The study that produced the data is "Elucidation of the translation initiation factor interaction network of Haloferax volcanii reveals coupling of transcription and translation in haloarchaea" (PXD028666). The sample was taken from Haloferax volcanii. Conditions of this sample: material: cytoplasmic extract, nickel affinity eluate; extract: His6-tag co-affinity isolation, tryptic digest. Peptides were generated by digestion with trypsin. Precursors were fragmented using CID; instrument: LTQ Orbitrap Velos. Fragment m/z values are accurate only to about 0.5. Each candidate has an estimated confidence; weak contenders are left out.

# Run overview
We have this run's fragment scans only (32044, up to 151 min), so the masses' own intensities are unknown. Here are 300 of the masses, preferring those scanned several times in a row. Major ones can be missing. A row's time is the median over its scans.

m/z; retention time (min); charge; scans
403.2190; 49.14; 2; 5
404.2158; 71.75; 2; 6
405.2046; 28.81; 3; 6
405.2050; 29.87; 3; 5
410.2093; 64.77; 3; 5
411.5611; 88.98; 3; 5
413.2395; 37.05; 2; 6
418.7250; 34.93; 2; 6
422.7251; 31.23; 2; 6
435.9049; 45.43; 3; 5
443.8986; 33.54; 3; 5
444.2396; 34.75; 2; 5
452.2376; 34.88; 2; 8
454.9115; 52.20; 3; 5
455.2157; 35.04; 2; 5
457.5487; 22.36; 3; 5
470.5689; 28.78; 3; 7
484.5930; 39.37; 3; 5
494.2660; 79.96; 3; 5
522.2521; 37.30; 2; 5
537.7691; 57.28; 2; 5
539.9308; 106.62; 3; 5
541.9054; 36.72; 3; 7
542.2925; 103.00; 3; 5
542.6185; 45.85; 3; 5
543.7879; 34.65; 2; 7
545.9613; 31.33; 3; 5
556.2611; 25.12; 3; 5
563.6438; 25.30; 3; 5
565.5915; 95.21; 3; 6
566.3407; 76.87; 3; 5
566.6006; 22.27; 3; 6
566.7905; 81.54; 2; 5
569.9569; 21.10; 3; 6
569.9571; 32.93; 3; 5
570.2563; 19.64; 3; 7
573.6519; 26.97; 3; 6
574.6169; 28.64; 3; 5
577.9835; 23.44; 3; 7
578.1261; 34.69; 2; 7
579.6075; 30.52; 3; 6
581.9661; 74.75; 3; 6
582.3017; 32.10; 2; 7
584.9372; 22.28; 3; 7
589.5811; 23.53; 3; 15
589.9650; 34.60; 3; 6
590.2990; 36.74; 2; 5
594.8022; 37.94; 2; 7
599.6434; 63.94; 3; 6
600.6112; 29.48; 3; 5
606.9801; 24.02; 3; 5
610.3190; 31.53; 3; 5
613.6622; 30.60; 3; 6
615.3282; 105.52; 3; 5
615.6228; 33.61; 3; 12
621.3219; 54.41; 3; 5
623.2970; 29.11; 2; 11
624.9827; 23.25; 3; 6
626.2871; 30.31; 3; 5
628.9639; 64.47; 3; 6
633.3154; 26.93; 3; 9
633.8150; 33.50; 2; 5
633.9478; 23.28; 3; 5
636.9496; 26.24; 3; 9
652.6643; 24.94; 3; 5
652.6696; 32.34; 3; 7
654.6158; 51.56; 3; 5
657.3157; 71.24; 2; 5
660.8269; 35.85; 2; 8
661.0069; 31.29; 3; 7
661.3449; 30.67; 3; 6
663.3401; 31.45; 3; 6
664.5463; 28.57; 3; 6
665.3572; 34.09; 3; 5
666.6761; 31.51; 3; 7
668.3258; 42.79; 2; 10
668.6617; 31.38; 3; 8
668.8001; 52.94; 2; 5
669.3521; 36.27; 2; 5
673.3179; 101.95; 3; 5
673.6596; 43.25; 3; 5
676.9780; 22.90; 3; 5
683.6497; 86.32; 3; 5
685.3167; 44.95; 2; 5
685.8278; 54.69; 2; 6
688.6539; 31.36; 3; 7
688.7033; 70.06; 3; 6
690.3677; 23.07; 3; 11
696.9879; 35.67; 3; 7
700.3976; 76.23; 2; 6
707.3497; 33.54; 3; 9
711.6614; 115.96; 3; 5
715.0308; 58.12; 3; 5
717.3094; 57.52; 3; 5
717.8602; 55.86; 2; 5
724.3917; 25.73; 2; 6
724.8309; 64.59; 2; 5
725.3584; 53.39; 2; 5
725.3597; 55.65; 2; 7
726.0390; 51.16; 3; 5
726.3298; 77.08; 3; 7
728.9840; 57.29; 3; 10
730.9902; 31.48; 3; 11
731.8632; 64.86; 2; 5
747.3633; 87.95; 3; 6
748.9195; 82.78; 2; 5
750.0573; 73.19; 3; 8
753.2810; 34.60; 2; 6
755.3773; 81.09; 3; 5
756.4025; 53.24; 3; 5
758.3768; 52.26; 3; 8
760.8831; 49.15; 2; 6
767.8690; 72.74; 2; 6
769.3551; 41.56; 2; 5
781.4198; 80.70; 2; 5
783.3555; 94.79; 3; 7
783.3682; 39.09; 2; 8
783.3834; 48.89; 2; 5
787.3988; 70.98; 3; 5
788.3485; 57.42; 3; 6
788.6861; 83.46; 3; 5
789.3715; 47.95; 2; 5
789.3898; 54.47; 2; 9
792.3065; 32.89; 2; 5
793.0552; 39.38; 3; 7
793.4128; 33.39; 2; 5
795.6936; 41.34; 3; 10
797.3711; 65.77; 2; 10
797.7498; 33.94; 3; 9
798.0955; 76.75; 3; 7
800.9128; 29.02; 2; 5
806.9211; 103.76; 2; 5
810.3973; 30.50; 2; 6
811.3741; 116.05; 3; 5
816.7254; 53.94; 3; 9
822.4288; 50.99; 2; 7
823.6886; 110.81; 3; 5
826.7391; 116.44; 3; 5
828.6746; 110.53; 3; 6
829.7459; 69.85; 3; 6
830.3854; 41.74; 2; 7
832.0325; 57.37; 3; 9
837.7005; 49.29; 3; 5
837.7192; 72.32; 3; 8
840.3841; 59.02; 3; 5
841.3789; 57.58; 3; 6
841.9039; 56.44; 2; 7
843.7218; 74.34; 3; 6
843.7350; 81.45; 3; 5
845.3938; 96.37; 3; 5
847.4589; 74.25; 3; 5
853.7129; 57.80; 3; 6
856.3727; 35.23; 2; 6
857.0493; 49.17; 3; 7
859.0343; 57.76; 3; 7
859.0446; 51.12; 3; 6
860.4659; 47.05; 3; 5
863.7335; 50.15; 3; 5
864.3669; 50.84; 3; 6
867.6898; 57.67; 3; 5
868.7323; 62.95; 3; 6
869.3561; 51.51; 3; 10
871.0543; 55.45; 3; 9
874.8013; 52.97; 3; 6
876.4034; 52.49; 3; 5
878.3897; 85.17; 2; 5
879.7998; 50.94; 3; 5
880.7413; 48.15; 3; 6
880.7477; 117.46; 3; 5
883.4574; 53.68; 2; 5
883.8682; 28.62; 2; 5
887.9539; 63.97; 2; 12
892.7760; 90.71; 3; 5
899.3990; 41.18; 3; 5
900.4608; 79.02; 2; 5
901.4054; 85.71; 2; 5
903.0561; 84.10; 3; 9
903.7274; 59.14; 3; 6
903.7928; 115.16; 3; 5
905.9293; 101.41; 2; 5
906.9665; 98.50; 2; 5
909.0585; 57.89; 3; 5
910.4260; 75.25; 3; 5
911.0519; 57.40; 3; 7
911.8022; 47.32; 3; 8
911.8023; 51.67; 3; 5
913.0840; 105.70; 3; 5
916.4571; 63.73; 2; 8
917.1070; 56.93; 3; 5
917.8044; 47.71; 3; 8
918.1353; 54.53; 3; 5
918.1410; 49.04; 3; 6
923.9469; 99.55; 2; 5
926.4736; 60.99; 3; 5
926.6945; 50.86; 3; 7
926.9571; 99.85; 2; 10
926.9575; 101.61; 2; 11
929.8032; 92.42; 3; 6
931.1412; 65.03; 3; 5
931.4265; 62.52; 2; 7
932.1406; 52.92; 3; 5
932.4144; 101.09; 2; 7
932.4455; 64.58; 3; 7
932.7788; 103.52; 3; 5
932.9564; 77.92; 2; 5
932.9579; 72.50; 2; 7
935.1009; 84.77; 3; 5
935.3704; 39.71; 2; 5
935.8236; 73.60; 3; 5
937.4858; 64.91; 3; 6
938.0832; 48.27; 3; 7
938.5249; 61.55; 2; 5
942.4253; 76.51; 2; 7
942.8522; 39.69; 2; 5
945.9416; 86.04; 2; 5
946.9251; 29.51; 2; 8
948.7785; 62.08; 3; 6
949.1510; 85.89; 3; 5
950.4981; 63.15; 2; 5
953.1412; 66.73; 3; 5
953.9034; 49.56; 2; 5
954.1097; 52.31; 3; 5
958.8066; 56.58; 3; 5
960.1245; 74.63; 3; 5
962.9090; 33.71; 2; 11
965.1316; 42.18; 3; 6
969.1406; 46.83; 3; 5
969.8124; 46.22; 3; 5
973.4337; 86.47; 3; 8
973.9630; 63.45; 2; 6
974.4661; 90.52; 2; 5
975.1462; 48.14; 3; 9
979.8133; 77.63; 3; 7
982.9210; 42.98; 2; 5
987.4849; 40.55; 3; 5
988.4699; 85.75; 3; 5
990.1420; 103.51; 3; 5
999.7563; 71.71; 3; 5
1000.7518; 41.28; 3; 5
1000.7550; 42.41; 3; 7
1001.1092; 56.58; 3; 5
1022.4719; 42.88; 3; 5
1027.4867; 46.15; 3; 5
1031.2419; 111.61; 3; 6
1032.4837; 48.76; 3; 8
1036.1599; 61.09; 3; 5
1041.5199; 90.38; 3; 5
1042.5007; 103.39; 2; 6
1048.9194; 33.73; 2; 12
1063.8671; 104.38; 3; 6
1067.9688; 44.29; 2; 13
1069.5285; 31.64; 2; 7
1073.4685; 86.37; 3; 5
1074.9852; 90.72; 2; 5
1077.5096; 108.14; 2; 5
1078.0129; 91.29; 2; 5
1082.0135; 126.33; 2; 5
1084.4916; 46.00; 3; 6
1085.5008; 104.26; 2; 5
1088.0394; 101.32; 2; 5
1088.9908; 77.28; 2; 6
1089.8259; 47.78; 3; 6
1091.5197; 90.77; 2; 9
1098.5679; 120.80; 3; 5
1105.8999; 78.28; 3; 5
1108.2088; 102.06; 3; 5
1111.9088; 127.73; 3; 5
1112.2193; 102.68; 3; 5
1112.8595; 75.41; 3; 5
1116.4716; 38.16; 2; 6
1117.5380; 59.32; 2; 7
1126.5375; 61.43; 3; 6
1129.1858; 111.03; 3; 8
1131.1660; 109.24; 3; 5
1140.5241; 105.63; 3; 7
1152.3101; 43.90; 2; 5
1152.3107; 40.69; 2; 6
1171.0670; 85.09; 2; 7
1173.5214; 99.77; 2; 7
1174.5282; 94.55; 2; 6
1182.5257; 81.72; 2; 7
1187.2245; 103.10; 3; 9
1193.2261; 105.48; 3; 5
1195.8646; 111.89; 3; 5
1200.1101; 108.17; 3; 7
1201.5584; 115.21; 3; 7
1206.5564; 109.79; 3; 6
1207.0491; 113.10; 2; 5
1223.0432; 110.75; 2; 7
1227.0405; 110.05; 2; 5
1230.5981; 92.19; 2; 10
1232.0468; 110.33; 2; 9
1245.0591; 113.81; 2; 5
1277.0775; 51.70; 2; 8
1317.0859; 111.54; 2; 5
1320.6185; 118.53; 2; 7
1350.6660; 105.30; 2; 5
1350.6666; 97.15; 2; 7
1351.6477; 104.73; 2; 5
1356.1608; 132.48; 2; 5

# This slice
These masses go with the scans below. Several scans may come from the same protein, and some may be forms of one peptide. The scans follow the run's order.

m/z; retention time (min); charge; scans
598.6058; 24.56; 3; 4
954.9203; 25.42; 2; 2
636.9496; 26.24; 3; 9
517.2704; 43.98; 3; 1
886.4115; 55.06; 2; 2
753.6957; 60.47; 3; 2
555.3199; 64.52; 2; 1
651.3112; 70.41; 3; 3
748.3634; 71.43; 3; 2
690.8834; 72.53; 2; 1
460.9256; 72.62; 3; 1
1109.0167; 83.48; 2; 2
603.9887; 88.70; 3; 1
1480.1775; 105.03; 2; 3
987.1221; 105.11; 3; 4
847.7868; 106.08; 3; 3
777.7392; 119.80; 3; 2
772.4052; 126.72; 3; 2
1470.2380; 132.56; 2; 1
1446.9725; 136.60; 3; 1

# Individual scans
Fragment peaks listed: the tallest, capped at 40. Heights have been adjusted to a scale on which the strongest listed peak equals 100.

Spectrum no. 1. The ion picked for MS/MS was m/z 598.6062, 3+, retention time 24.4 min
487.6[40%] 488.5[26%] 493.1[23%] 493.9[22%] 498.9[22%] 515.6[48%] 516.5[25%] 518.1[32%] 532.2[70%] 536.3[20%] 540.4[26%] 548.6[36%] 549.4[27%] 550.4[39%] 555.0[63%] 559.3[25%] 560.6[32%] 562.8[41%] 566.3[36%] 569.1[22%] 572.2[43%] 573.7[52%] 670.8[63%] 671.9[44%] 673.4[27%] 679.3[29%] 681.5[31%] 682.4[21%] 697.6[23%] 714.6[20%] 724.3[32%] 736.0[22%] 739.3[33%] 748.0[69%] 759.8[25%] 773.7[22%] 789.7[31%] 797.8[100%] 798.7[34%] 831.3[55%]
Proposed peptide: SLVHQAEHADRSDVDD
Match confidence: 99%
Protein: NAD(P)H-dependent oxidoreductase subunit E (JK351_03005, A0A8T5CJ66)
Fragment annotation: [(797.8, "y14^2+"), (748.0, "y13^2+"), (831.3, "b15^2+"), (515.6, "y9^2+"), (487.6, "b9^2+"), (550.4, "y5"), (724.3, "b13^2+"), (679.3, "y12^2+"), (773.7, "b14^2+")]

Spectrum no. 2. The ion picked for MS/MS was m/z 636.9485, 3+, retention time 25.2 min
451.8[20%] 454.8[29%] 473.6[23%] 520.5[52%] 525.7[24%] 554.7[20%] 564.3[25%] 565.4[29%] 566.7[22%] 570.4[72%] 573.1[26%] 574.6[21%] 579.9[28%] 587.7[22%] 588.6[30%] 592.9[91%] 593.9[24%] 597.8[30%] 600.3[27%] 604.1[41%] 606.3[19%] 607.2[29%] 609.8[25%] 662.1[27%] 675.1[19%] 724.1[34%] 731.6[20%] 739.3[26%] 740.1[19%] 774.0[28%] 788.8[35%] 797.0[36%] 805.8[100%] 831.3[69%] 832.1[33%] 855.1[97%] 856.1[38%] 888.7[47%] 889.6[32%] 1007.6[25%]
Compared with scan 1, the neutral mass is about 115.03 Da heavier. The peaks in common include scan 1's b13^2+ and b15^2+. Moved by the same mass, divided by the ion's charge: scan 1's y9^2+ to 573.1 (y10^2+ here), y13^2+ to 805.8 (y14^2+ here), y14^2+ to 855.1 (y15^2+ here).
Proposed peptide: SLVHQAEHADRSDVDDD
Match confidence: 99%
Protein: NAD(P)H-dependent oxidoreductase subunit E (JK351_03005, A0A8T5CJ66)
Fragment annotation: [(805.8, "y14^2+"), (855.1, "y15^2+"), (592.9, "b16^3+"), (570.4, "y15^3+"), (831.3, "b15^2+"), (888.7, "b16^2+"), (724.1, "b13^2+"), (565.4, "b5"), (573.1, "y10^2+"), (1007.6, "y9"), (451.8, "b8^2+")]

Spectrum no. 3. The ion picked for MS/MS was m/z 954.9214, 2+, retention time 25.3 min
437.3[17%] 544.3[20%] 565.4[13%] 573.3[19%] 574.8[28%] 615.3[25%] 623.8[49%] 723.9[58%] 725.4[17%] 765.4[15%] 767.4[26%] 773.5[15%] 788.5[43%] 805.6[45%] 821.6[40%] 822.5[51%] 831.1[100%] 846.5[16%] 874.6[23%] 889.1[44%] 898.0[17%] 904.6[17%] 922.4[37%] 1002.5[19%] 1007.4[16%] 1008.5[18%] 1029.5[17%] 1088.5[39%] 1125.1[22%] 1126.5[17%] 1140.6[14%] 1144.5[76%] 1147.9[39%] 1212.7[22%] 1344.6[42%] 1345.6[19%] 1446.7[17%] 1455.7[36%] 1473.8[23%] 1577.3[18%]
The same neutral mass as scan 2, at another charge and at about the same time. Recurring here: that scan's b5, b13^2+, b15^2+, y9 and y14^2+.
Proposed peptide: SLVHQAEHADRSDVDDD
Match confidence: 99%
Protein: NAD(P)H-dependent oxidoreductase subunit E (JK351_03005, A0A8T5CJ66)
Fragment annotation: [(831.1, "b15^2+"), (1144.5, "y10"), (723.9, "b13^2+"), (805.6, "y14^2+"), (1344.6, "y12"), (821.6, "y7"), (1088.5, "b10"), (874.6, "a8"), (1345.6, "y12 iso1"), (437.3, "b4"), (1446.7, "b13"), (1126.5, "y10-18"), (1007.4, "y9"), (765.4, "b7"), (773.5, "b14^2+"), (565.4, "b5")]

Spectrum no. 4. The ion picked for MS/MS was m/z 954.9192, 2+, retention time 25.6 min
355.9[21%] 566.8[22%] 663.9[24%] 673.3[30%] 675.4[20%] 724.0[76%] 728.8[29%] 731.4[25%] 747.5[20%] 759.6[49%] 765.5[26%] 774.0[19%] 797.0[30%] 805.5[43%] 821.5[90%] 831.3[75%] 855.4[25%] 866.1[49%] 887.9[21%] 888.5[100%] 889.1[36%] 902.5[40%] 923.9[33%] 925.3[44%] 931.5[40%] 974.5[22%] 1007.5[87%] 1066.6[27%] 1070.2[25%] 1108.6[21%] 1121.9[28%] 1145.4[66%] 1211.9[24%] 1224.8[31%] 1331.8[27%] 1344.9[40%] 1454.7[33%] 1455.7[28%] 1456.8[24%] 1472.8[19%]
The same neutral mass as scan 2, at another charge and at about the same time. The peaks in common include that scan's b13^2+, b15^2+, b16^2+, y9 and y14^2+.
Proposed peptide: SLVHQAEHADRSDVDDD
Match confidence: 99%
Protein: NAD(P)H-dependent oxidoreductase subunit E (JK351_03005, A0A8T5CJ66)
Fragment annotation: [(888.5, "b16^2+"), (821.5, "y7"), (1007.5, "y9"), (724.0, "b13^2+"), (831.3, "b15^2+"), (805.5, "y14^2+"), (902.5, "b8"), (1331.8, "b12"), (765.5, "b7"), (663.9, "y12-18^2+"), (747.5, "b7-18"), (1472.8, "y13")]

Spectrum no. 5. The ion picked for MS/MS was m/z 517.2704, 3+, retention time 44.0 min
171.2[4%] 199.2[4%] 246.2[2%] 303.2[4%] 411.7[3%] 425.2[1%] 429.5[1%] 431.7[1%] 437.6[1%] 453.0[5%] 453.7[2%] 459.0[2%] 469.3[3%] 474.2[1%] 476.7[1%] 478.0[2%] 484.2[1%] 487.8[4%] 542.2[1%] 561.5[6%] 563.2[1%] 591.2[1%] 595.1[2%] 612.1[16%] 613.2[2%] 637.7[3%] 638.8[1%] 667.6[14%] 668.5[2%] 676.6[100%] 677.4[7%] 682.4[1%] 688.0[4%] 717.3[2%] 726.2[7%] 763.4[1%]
Proposed peptide: VVETLADRYQEAR
Match confidence: 99%
Protein: NAD(P)H-dependent oxidoreductase subunit E (JK351_03005, A0A8T5CJ66)
Fragment annotation: [(676.6, "y11^2+"), (612.1, "y10^2+"), (667.6, "y11-18^2+"), (726.2, "y12^2+"), (561.5, "y9^2+"), (171.2, "a2"), (199.2, "b2"), (469.3, "y7^2+"), (411.7, "y6^2+"), (246.2, "y2")]

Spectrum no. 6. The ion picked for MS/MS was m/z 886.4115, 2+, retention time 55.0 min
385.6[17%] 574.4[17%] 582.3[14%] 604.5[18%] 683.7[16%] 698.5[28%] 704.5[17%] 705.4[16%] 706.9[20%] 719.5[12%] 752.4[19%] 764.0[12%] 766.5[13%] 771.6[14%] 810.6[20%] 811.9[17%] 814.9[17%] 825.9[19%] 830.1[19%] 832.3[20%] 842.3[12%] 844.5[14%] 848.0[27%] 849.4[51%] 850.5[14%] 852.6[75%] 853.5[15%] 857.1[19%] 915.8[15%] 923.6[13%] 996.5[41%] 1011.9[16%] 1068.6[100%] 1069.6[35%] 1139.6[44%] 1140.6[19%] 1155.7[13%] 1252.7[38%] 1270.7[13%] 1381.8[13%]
Proposed peptide: YKVELAGYEDDEGGAR
Match confidence: 99%
Protein: NAD(P)H-dependent oxidoreductase subunit E (JK351_03005, A0A8T5CJ66)
Fragment annotation: [(1068.6, "y10"), (1139.6, "y11"), (1252.7, "y12"), (1069.6, "y10 iso1"), (706.9, "b12^2+"), (1140.6, "y11 iso1"), (604.5, "y6"), (704.5, "b6"), (1381.8, "y13"), (719.5, "y7"), (764.0, "b14^2+")]

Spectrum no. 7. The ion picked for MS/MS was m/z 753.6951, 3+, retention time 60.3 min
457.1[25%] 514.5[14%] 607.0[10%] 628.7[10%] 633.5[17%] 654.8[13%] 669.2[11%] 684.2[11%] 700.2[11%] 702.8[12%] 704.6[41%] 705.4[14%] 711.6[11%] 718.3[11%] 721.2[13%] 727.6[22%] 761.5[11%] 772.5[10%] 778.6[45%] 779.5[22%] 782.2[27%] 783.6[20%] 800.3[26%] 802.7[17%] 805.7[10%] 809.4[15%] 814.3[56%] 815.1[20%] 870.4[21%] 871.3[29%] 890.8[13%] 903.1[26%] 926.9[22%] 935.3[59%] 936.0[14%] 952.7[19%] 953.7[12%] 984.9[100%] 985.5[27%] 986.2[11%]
Proposed peptide: YKVELAGYEDDEGGARAM[Oxidation]LR
Match confidence: 90%
Protein: NAD(P)H-dependent oxidoreductase subunit E (JK351_03005, A0A8T5CJ66)
Fragment annotation: [(984.9, "y18^2+"), (935.3, "y17^2+"), (814.3, "y15^2+"), (778.6, "y14^2+"), (704.6, "b6"), (870.4, "y16^2+"), (633.5, "b5 or b11-18^2+"), (705.4, "b6 iso1"), (761.5, "b7")]

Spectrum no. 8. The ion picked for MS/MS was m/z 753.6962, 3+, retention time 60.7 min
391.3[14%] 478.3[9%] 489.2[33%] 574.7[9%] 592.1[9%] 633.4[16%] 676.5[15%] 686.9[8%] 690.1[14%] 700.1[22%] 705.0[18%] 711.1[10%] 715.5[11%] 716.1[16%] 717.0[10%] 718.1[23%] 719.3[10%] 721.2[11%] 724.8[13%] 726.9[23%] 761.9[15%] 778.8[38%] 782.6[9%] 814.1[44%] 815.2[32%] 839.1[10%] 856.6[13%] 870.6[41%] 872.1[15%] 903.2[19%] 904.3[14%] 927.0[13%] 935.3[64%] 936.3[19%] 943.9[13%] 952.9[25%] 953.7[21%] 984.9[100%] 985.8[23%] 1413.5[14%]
The same precursor as scan 7 and at about the same time. Recurring here: that scan's y14^2+, y15^2+, y16^2+, y17^2+ and y18^2+.
Proposed peptide: YKVELAGYEDDEGGARAM[Oxidation]LR
Match confidence: 90%
Protein: NAD(P)H-dependent oxidoreductase subunit E (JK351_03005, A0A8T5CJ66)
Fragment annotation: [(984.9, "y18^2+"), (935.3, "y17^2+"), (814.1, "y15^2+"), (870.6, "y16^2+"), (778.8, "y14^2+"), (489.2, "y4-17 or y9^2+"), (633.4, "b5"), (676.5, "a6"), (391.3, "b3"), (715.5, "y6-18")]

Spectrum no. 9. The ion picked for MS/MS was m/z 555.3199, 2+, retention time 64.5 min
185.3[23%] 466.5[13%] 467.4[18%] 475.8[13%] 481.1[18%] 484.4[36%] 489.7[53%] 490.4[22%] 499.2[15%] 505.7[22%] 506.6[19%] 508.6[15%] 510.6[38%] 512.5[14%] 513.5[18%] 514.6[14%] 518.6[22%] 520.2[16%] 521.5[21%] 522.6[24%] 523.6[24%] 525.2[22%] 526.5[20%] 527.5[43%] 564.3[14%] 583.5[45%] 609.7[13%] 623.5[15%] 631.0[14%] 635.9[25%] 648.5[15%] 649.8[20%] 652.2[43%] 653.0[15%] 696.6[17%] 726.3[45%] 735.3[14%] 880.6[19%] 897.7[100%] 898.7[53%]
Proposed peptide: IVSNLVHQSL
Match confidence: 99%
Protein: NAD(P)H-dependent oxidoreductase subunit E (JK351_03005, A0A8T5CJ66)
Fragment annotation: [(897.7, "y8"), (898.7, "y8 iso1"), (583.5, "y5"), (527.5, "b5"), (484.4, "y4"), (185.3, "a2"), (880.6, "y8-17"), (467.4, "y4-17"), (696.6, "y6")]

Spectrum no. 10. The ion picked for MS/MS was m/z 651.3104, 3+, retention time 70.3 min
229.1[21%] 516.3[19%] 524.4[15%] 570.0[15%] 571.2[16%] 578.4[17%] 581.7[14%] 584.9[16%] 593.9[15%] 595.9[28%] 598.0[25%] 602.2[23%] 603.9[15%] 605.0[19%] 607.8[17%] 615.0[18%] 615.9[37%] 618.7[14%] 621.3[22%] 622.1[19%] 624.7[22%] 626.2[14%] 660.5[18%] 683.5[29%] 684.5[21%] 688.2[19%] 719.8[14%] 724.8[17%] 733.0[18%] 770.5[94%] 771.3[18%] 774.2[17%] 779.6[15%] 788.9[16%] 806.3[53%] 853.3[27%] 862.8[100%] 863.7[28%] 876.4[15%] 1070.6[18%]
Proposed peptide: VELAGYEDDEGGARAMLR
Match confidence: 90%
Protein: NAD(P)H-dependent oxidoreductase subunit E (JK351_03005, A0A8T5CJ66)
Fragment annotation: [(862.8, "y16^2+"), (770.5, "y14^2+"), (806.3, "y15^2+"), (595.9, "y11^2+"), (229.1, "b2"), (660.5, "y12^2+"), (618.7, "b12^2+ or y17^3+")]

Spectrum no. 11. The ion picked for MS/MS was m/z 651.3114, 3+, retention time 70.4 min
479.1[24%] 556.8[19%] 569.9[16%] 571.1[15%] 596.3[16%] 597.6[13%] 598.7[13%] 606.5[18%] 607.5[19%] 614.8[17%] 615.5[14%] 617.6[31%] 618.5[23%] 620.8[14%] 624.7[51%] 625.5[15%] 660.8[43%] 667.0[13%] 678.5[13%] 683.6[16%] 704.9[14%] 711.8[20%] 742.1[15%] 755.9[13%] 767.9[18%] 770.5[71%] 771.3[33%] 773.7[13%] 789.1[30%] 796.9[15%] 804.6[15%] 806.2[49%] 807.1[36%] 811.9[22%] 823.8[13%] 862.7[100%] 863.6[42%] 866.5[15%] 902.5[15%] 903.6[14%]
Same precursor as scan 10 and at about the same time. Recurring here: that scan's y12^2+, y14^2+, y15^2+ and y16^2+.
Proposed peptide: VELAGYEDDEGGARAMLR
Match confidence: 90%
Protein: NAD(P)H-dependent oxidoreductase subunit E (JK351_03005, A0A8T5CJ66)
Fragment annotation: [(862.7, "y16^2+"), (770.5, "y14^2+"), (806.2, "y15^2+"), (660.8, "y12^2+"), (742.1, "y13^2+")]

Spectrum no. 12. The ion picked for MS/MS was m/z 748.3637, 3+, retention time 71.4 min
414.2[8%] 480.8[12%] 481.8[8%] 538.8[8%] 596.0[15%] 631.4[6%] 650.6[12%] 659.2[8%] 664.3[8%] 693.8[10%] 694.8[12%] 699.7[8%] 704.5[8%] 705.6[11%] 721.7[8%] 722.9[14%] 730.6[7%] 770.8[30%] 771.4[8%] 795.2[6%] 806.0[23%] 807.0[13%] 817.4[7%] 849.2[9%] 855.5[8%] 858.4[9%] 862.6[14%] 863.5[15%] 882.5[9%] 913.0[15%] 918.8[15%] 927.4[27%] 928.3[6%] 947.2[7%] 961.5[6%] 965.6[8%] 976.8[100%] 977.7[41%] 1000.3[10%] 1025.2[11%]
Against scan 7, the neutral mass is about 15.99 Da lighter. Recurring here: that scan's b6. Shifted by that mass, divided by the ion's charge: scan 7's y14^2+ to 770.8, y15^2+ to 806.0, y16^2+ to 862.6, y17^2+ to 927.4, y18^2+ to 976.8.
Proposed peptide: YKVELAGYEDDEGGARAMLR
Match confidence: 90%
Protein: NAD(P)H-dependent oxidoreductase subunit E (JK351_03005, A0A8T5CJ66)
Fragment annotation: [(976.8, "y18^2+"), (770.8, "y14^2+"), (927.4, "y17^2+"), (806.0, "y15^2+"), (913.0, "b17^2+"), (596.0, "y11^2+"), (862.6, "y16^2+"), (480.8, "y9^2+"), (704.5, "b6")]

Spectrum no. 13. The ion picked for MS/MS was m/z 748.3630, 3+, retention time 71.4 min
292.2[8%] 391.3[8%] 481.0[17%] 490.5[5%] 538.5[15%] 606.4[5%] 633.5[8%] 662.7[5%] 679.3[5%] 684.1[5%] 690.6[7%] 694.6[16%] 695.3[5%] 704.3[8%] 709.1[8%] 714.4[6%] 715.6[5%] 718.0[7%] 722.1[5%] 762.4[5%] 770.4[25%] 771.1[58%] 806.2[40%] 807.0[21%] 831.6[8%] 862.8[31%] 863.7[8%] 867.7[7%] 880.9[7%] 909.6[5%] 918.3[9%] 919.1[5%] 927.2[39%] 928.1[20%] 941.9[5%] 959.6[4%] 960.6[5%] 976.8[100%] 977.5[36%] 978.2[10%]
The same precursor as scan 12 and at about the same time. The peaks in common include scan 12's b6, y9^2+, y14^2+, y15^2+, y16^2+, y17^2+ and y18^2+.
Proposed peptide: YKVELAGYEDDEGGARAMLR
Match confidence: 99%
Protein: NAD(P)H-dependent oxidoreductase subunit E (JK351_03005, A0A8T5CJ66)
Fragment annotation: [(976.8, "y18^2+"), (806.2, "y15^2+"), (927.2, "y17^2+"), (862.8, "y16^2+"), (770.4, "y14^2+"), (481.0, "y9^2+"), (538.5, "y10^2+"), (918.3, "y17-18^2+"), (292.2, "b2"), (391.3, "b3"), (633.5, "b5"), (831.6, "y8"), (704.3, "b6"), (490.5, "y4"), (960.6, "y9")]

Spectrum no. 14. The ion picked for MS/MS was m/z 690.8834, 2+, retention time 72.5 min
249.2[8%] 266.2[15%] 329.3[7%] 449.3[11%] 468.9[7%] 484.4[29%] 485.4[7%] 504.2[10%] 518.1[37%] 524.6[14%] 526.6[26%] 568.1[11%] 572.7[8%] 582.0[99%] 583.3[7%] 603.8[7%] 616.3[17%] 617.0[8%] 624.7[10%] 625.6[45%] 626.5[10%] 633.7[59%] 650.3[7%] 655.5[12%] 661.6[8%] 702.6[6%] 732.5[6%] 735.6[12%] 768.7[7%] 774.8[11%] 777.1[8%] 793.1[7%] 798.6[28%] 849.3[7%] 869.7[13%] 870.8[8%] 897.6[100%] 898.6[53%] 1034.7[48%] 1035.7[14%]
Proposed peptide: DRIVSNLVHQSL
Match confidence: 99%
Protein: NAD(P)H-dependent oxidoreductase subunit E (JK351_03005, A0A8T5CJ66)
Fragment annotation: [(897.6, "y8"), (582.0, "b10^2+"), (633.7, "y11^2+"), (898.6, "y8 iso1"), (1034.7, "b9"), (625.6, "b11^2+"), (518.1, "b9^2+"), (484.4, "y4 or b4"), (798.6, "b7"), (1035.7, "b9 iso1"), (449.3, "y8^2+ or b8^2+"), (624.7, "y11-18^2+"), (329.3, "y3-18")]

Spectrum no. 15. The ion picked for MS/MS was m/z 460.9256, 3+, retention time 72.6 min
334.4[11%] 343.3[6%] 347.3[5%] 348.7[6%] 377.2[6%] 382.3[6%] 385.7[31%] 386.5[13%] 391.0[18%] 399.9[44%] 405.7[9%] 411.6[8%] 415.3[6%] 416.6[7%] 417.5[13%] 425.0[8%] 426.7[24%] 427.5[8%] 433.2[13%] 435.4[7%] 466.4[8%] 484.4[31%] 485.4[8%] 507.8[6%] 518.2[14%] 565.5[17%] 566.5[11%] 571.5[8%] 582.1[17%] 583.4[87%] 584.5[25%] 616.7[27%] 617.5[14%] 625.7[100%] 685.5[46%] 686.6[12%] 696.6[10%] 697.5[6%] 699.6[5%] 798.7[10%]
The same neutral mass as scan 14, at another charge and at about the same time. The peaks in common include scan 14's b7, b9^2+, b10^2+ and b11^2+.
Proposed peptide: DRIVSNLVHQSL
Match confidence: 99%
Protein: NAD(P)H-dependent oxidoreductase subunit E (JK351_03005, A0A8T5CJ66)
Fragment annotation: [(625.7, "b11^2+"), (583.4, "y5"), (685.5, "b6"), (399.9, "b7^2+"), (484.4, "y4 or b4"), (616.7, "b11-18^2+"), (584.5, "y5 iso1"), (391.0, "b7-18^2+"), (582.1, "b10^2+"), (518.2, "b9^2+"), (686.6, "b6 iso1"), (334.4, "b6-18^2+"), (696.6, "y6"), (798.7, "b7"), (405.7, "y7^2+"), (466.4, "b4-18 or y4-18"), (571.5, "b5"), (343.3, "b6^2+"), (697.5, "y6 iso1"), (347.3, "y3")]

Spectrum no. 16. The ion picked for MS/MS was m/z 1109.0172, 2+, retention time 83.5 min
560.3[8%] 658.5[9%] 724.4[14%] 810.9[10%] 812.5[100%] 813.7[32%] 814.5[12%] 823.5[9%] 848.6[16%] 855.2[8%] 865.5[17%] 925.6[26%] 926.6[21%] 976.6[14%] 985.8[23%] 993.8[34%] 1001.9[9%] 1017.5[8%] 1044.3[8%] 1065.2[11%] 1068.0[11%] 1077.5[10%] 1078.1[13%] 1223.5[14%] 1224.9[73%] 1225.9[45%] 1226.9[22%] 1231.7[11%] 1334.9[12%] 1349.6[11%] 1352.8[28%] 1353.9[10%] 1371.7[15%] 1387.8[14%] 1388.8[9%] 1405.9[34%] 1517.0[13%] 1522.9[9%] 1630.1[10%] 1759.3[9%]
Proposed peptide: PVDFENYQPSDLPGPNTNGR
Match confidence: 90%
Protein: MarR family transcriptional regulator (JK351_19340, A0A8T5CGE5)
Fragment annotation: [(812.5, "y8"), (1224.9, "y12"), (1225.9, "y12 iso1"), (1405.9, "b12"), (993.8, "b8"), (813.7, "y8 iso1"), (1352.8, "y13"), (925.6, "y9"), (865.5, "b7"), (848.6, "b7-17"), (1387.8, "b12-18"), (976.6, "b8-17"), (1353.9, "y13 iso1"), (1630.1, "y15"), (658.5, "y6"), (1388.8, "b12-18 iso1")]

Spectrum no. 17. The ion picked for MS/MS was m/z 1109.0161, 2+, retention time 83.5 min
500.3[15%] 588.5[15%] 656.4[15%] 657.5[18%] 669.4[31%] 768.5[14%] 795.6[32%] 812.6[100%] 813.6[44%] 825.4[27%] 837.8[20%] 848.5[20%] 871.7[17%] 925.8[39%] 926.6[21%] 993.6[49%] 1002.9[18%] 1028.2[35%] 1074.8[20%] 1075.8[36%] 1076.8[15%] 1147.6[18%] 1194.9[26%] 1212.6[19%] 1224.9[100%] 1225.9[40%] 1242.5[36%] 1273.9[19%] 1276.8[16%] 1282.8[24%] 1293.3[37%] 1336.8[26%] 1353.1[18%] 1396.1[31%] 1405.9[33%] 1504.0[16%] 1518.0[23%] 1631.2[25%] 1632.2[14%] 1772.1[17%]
Same precursor as scan 16 and at about the same time. The peaks in common include that scan's b8, b12, y8, y9, y12 and y13.
Proposed peptide: PVDFENYQPSDLPGPNTNGR
Match confidence: 90%
Protein: MarR family transcriptional regulator (JK351_19340, A0A8T5CGE5)
Fragment annotation: [(1224.9, "y12"), (812.6, "y8"), (993.6, "b8"), (813.6, "y8 iso1"), (1225.9, "y12 iso1"), (925.8, "y9"), (1405.9, "b12"), (795.6, "y8-17"), (926.6, "y9 iso1"), (848.5, "b7-17"), (837.8, "a7"), (1353.1, "y13"), (588.5, "b5")]

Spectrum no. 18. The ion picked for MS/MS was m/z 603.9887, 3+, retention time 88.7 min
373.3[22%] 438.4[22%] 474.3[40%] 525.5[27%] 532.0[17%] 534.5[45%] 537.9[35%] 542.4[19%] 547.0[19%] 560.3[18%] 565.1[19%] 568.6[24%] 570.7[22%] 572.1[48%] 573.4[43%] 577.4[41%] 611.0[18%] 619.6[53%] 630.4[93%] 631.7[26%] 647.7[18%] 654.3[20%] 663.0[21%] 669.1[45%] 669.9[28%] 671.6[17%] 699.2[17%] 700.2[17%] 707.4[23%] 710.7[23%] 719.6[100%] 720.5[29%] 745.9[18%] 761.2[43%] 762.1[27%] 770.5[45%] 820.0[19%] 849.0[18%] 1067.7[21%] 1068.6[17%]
Proposed peptide: EFTRVESAFIGVTTPR
Match confidence: 99%
Protein: NAD(P)H-dependent oxidoreductase subunit E (JK351_03005, A0A8T5CJ66)
Fragment annotation: [(719.6, "b13^2+"), (630.4, "y6"), (619.6, "b11^2+"), (534.5, "b9^2+ or b4"), (669.1, "b12^2+"), (761.2, "b14-18^2+"), (573.4, "y5"), (474.3, "y4"), (373.3, "y3"), (1067.7, "b9"), (1068.6, "b9 iso1")]

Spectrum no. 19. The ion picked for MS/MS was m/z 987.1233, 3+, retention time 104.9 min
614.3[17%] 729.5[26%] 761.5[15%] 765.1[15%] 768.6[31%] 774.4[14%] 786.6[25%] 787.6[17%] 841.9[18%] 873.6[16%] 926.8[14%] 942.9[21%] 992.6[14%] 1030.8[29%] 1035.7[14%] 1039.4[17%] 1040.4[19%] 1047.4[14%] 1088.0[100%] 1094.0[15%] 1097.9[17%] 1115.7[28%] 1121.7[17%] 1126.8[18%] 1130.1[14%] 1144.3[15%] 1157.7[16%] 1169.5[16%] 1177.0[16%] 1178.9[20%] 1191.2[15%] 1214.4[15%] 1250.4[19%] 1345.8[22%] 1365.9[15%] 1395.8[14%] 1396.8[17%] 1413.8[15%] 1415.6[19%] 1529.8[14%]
Proposed peptide: IVDTAETFDEEYPYVDAGASGPLGTDAR
Match confidence: 90%
Protein: NAD(P)H-dependent oxidoreductase subunit E (JK351_03005, A0A8T5CJ66)
Fragment annotation: [(768.6, "y8-18"), (1115.7, "y21^2+"), (729.5, "y7"), (786.6, "y8"), (1121.7, "b10"), (873.6, "y9"), (765.1, "y16-18^2+"), (1413.8, "b12"), (774.4, "y16^2+"), (992.6, "b9"), (1395.8, "b12-18")]

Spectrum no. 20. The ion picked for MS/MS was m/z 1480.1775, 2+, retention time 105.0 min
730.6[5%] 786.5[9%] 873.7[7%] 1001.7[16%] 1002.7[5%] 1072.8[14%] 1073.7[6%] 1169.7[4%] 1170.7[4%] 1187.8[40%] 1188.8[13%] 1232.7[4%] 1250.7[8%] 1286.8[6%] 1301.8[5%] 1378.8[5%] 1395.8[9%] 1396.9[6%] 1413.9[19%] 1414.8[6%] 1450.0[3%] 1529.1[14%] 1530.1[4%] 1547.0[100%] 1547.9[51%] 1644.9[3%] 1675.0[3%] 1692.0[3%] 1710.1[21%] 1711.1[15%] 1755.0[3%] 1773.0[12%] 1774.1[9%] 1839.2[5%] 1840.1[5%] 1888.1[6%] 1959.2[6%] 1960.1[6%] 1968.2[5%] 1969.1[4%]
Same neutral mass as scan 19, at another charge and at about the same time. Shared peaks include that scan's b12, y8 and y9.
Proposed peptide: IVDTAETFDEEYPYVDAGASGPLGTDAR
Match confidence: 90%
Protein: NAD(P)H-dependent oxidoreductase subunit E (JK351_03005, A0A8T5CJ66)
Fragment annotation: [(1547.0, "y16"), (1547.9, "y16 iso1"), (1187.8, "y13"), (1710.1, "y17"), (1413.9, "b12"), (1001.7, "y11"), (1711.1, "y17 iso1"), (1529.1, "y16-18"), (1072.8, "y12"), (1188.8, "y13 iso1"), (1773.0, "b15"), (1395.8, "b12-18"), (1774.1, "b15 iso1"), (786.5, "y8"), (1250.7, "b11"), (873.7, "y9"), (1414.8, "b12 iso1"), (1959.2, "b17"), (1888.1, "b16"), (1286.8, "y14"), (1960.1, "b17 iso1"), (1073.7, "y12 iso1"), (1396.9, "b12-18 iso1"), (1968.2, "y19"), (1002.7, "y11 iso1"), (1839.2, "y18"), (1840.1, "y18 iso1"), (730.6, "b7"), (1169.7, "y13-18"), (1969.1, "y19 iso1"), (1232.7, "b11-18"), (1450.0, "y15"), (1755.0, "b15-18"), (1692.0, "y17-18")]

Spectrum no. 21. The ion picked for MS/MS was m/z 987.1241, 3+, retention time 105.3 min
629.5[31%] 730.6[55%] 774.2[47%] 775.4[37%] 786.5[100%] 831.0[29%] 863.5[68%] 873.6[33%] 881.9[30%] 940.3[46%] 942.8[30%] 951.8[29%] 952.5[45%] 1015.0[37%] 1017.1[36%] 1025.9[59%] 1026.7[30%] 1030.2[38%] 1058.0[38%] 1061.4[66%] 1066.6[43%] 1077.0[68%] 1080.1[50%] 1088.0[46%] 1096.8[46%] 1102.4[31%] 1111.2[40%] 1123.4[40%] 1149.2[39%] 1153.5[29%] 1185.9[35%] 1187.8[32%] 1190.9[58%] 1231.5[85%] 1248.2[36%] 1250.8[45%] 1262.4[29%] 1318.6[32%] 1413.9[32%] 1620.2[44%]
The same precursor as scan 19 and at about the same time. The peaks in common include scan 19's b12, y8, y9 and y16^2+.
Proposed peptide: IVDTAETFDEEYPYVDAGASGPLGTDAR
Match confidence: 90%
Protein: NAD(P)H-dependent oxidoreductase subunit E (JK351_03005, A0A8T5CJ66)
Fragment annotation: [(786.5, "y8"), (730.6, "b7"), (774.2, "y16^2+"), (1088.0, "b20^2+"), (1250.8, "b11"), (873.6, "y9"), (1187.8, "y13"), (1413.9, "b12"), (629.5, "b6")]

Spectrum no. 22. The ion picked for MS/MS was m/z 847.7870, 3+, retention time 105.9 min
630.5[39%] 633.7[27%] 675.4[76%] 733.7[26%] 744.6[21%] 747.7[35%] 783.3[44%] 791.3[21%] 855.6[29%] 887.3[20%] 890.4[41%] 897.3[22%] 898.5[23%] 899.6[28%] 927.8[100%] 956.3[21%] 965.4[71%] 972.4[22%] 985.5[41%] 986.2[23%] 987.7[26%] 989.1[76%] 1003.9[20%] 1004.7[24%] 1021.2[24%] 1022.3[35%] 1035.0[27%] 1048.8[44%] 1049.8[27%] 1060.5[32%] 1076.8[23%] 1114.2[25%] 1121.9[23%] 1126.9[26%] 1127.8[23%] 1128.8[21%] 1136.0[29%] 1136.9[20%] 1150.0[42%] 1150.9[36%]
Relative to scan 18, this peptide measures about 731.39 Da heavier. Recurring here: that scan's y6. Shifted by that mass, divided by the ion's charge: scan 18's b11^2+ to 985.5 (b17^2+ here), b12^2+ to 1035.0 (b18^2+ here).
Proposed peptide: LLYEGREFTRVESAFIGVTTPR
Match confidence: 90%
Protein: NAD(P)H-dependent oxidoreductase subunit E (JK351_03005, A0A8T5CJ66)
Fragment annotation: [(675.4, "y18^3+"), (1048.8, "y10"), (890.4, "y8"), (985.5, "b17^2+"), (630.5, "y6"), (747.7, "b12^2+"), (1136.0, "b20^2+"), (1049.8, "y10 iso1"), (633.7, "b10^2+"), (1035.0, "b18^2+"), (1126.9, "b20-18^2+"), (791.3, "b13^2+")]

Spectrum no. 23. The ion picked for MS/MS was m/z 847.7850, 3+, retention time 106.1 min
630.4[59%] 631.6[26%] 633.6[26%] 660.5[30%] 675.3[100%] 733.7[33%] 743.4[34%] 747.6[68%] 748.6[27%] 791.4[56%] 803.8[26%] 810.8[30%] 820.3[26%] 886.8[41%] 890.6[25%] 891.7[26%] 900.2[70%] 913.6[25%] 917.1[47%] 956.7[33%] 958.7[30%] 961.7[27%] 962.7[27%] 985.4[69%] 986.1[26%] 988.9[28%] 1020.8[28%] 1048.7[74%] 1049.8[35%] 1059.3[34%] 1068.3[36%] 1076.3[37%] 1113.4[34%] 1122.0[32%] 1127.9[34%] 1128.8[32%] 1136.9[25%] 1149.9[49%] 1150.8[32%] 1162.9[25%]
The same precursor as scan 22 and at about the same time. Recurring here: that scan's b10^2+, b12^2+, b13^2+, b17^2+, y6, y8, y10 and y18^3+.
Proposed peptide: LLYEGREFTRVESAFIGVTTPR
Match confidence: 90%
Protein: NAD(P)H-dependent oxidoreductase subunit E (JK351_03005, A0A8T5CJ66)
Fragment annotation: [(675.3, "y18^3+"), (1048.7, "y10"), (900.2, "b15^2+"), (985.4, "b17^2+"), (747.6, "b12^2+"), (630.4, "y6"), (791.4, "b13^2+"), (1049.8, "y10 iso1"), (743.4, "y7"), (956.7, "b16^2+"), (961.7, "y9"), (631.6, "y6 iso1"), (633.6, "b10^2+"), (890.6, "y8")]

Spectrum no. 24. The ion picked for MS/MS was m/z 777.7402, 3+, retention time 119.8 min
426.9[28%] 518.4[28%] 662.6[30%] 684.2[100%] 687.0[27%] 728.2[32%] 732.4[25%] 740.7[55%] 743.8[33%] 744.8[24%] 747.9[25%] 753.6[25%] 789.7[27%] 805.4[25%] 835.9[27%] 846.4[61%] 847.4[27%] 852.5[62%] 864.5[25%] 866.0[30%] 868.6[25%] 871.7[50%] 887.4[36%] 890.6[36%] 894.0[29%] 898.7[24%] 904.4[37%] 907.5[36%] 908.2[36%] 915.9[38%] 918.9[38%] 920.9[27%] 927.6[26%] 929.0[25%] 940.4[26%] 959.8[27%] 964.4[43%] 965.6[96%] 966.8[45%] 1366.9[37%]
Proposed peptide: DRPDAVVVLPYM[Oxidation]LGDGVLTER
Match confidence: 90%
Protein: NAD(P)H-dependent oxidoreductase subunit E (JK351_03005, A0A8T5CJ66)
Fragment annotation: [(684.2, "y12^2+"), (965.6, "b9"), (852.5, "b8"), (846.4, "y8"), (740.7, "y13^2+"), (964.4, "b18^2+"), (1366.9, "y12"), (907.5, "b17^2+"), (743.8, "b13^2+"), (426.9, "b8^2+"), (518.4, "y4"), (789.7, "y7"), (959.8, "y9"), (847.4, "y8 iso1"), (687.0, "b12^2+"), (753.6, "b7"), (898.7, "b17-18^2+")]

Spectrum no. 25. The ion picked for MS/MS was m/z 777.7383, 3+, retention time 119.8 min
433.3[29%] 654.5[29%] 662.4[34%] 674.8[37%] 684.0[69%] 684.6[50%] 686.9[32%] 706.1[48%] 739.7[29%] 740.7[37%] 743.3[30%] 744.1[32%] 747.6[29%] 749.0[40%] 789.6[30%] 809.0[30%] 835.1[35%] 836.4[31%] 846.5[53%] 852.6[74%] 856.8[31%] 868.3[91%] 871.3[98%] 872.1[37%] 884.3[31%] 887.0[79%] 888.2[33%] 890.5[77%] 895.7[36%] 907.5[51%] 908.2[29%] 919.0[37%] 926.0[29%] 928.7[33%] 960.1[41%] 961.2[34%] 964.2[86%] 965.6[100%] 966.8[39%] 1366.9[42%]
The same precursor as scan 24 and at about the same time. Recurring here: scan 24's b13^2+, b17^2+, b18^2+, y7, y8, y12, y12^2+ and y13^2+.
Proposed peptide: DRPDAVVVLPYM[Oxidation]LGDGVLTER
Match confidence: 90%
Protein: NAD(P)H-dependent oxidoreductase subunit E (JK351_03005, A0A8T5CJ66)
Fragment annotation: [(965.6, "b9"), (964.2, "b18^2+"), (852.6, "b8"), (684.0, "y12^2+"), (846.5, "y8"), (907.5, "b17^2+"), (1366.9, "y12"), (674.8, "y6"), (740.7, "y13^2+"), (686.9, "b12^2+"), (789.6, "y7"), (743.3, "b13^2+"), (654.5, "b6"), (739.7, "y20^3+")]

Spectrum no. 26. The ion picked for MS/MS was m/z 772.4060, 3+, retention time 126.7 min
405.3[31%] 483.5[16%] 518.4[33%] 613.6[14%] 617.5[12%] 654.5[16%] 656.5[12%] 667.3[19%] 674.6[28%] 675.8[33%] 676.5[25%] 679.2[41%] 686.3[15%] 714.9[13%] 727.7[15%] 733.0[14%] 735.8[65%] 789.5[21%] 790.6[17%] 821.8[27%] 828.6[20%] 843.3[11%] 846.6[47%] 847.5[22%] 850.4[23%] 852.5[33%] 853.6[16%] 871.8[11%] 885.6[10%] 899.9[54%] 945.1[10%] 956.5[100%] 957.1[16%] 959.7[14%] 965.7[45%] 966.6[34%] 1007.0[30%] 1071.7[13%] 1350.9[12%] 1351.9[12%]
Compared with scan 25, this peptide measures about 16.00 Da lighter. Shared peaks include that scan's b6, b8, b9, y6, y7 and y8. Moved by the same mass, divided by the ion's charge: scan 25's b12^2+ to 679.2, b17^2+ to 899.9, b18^2+ to 956.5, y12 to 1350.9, y12^2+ to 675.8.
Proposed peptide: DRPDAVVVLPYMLGDGVLTER
Match confidence: 99%
Protein: NAD(P)H-dependent oxidoreductase subunit E (JK351_03005, A0A8T5CJ66)
Fragment annotation: [(956.5, "b18^2+"), (735.8, "b13^2+"), (899.9, "b17^2+"), (846.6, "y8"), (965.7, "b9"), (679.2, "b12^2+"), (966.6, "b9 iso1"), (518.4, "y4"), (675.8, "y12^2+"), (852.5, "b8"), (405.3, "y3"), (674.6, "y6"), (821.8, "b15^2+"), (847.5, "y8 iso1"), (789.5, "y7"), (828.6, "y8-18"), (654.5, "b6"), (853.6, "b8 iso1"), (483.5, "b9^2+"), (613.6, "b11^2+"), (959.7, "y9"), (617.5, "y5"), (1351.9, "y12 iso1"), (656.5, "y6-18"), (1350.9, "y12")]

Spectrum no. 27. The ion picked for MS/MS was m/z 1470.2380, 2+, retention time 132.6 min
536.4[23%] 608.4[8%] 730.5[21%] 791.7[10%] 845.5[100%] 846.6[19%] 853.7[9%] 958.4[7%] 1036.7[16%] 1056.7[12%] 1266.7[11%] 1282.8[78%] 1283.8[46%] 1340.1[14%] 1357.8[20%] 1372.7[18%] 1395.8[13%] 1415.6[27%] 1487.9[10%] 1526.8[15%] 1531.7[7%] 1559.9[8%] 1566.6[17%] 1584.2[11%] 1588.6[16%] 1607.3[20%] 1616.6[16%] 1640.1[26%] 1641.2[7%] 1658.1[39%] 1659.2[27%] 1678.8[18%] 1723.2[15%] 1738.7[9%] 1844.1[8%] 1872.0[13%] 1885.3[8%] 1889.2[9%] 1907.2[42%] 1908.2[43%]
Proposed peptide: LIGTVTGEVYPIEDGIPNLLPPDMRDD
Match confidence: 90%
Protein: Methytransferase partner Trm112 (JK351_00120, A0A8T5CHR7)
Fragment annotation: [(845.5, "y7"), (1282.8, "y11"), (1283.8, "y11 iso1"), (1908.2, "y17 iso1"), (1907.2, "y17"), (1658.1, "b16"), (1659.2, "b16 iso1"), (1640.1, "b16-18"), (536.4, "y4"), (730.5, "y6-18"), (846.6, "y7 iso1"), (1372.7, "b13"), (1678.8, "y15-18"), (1526.8, "b15-18"), (1395.8, "y12"), (1487.9, "b14"), (1889.2, "y17-18"), (958.4, "y8"), (1641.2, "b16-18 iso1")]

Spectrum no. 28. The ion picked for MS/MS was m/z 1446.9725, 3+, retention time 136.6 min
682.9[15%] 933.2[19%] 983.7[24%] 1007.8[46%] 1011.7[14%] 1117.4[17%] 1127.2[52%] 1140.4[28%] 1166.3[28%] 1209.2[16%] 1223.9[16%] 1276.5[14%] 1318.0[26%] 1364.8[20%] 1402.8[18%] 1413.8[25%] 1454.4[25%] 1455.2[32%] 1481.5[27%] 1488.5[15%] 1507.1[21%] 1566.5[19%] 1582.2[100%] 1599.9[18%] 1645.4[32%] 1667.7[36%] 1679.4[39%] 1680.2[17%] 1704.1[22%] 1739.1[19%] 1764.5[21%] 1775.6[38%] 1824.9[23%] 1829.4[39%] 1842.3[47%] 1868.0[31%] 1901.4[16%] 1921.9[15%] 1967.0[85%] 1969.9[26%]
Proposed peptide: no confident match

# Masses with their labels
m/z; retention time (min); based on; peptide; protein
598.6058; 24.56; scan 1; SLVHQAEHADRSDVDD; NAD(P)H-dependent oxidoreductase subunit E (A0A8T5CJ66)
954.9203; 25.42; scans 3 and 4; SLVHQAEHADRSDVDDD; NAD(P)H-dependent oxidoreductase subunit E (A0A8T5CJ66)
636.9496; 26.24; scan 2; SLVHQAEHADRSDVDDD; NAD(P)H-dependent oxidoreductase subunit E (A0A8T5CJ66)
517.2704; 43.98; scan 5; VVETLADRYQEAR; NAD(P)H-dependent oxidoreductase subunit E (A0A8T5CJ66)
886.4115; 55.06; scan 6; YKVELAGYEDDEGGAR; NAD(P)H-dependent oxidoreductase subunit E (A0A8T5CJ66)
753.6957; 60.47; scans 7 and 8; YKVELAGYEDDEGGARAM[Oxidation]LR; NAD(P)H-dependent oxidoreductase subunit E (A0A8T5CJ66)
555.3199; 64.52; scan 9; IVSNLVHQSL; NAD(P)H-dependent oxidoreductase subunit E (A0A8T5CJ66)
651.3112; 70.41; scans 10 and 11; VELAGYEDDEGGARAMLR; NAD(P)H-dependent oxidoreductase subunit E (A0A8T5CJ66)
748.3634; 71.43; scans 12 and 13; YKVELAGYEDDEGGARAMLR; NAD(P)H-dependent oxidoreductase subunit E (A0A8T5CJ66)
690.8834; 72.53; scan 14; DRIVSNLVHQSL; NAD(P)H-dependent oxidoreductase subunit E (A0A8T5CJ66)
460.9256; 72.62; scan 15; DRIVSNLVHQSL; NAD(P)H-dependent oxidoreductase subunit E (A0A8T5CJ66)
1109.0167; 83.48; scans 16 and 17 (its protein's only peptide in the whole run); PVDFENYQPSDLPGPNTNGR; MarR family transcriptional regulator (A0A8T5CGE5) (rests on one peptide)
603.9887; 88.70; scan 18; EFTRVESAFIGVTTPR; NAD(P)H-dependent oxidoreductase subunit E (A0A8T5CJ66)
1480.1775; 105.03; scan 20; IVDTAETFDEEYPYVDAGASGPLGTDAR; NAD(P)H-dependent oxidoreductase subunit E (A0A8T5CJ66)
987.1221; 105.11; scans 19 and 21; IVDTAETFDEEYPYVDAGASGPLGTDAR; NAD(P)H-dependent oxidoreductase subunit E (A0A8T5CJ66)
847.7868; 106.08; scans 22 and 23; LLYEGREFTRVESAFIGVTTPR; NAD(P)H-dependent oxidoreductase subunit E (A0A8T5CJ66)
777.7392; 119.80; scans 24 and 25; DRPDAVVVLPYM[Oxidation]LGDGVLTER; NAD(P)H-dependent oxidoreductase subunit E (A0A8T5CJ66)
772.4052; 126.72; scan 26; DRPDAVVVLPYMLGDGVLTER; NAD(P)H-dependent oxidoreductase subunit E (A0A8T5CJ66)
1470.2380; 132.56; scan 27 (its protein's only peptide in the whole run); LIGTVTGEVYPIEDGIPNLLPPDMRDD; Methytransferase partner Trm112 (A0A8T5CHR7) (rests on one peptide)
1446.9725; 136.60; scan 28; unknown; -

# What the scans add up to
- Scans 1, 2, 3, 4, 5, 6, 7, 8, 9, 10, 11, 12, 13, 14, 15, 18, 19, 20, 21, 22, 23, 24, 25 and 26: 12 peptides of NAD(P)H-dependent oxidoreductase subunit E (JK351_03005, A0A8T5CJ66). These scans cover residues 165-186, 197-258, 271-307 and 395-406 of its 406 residues.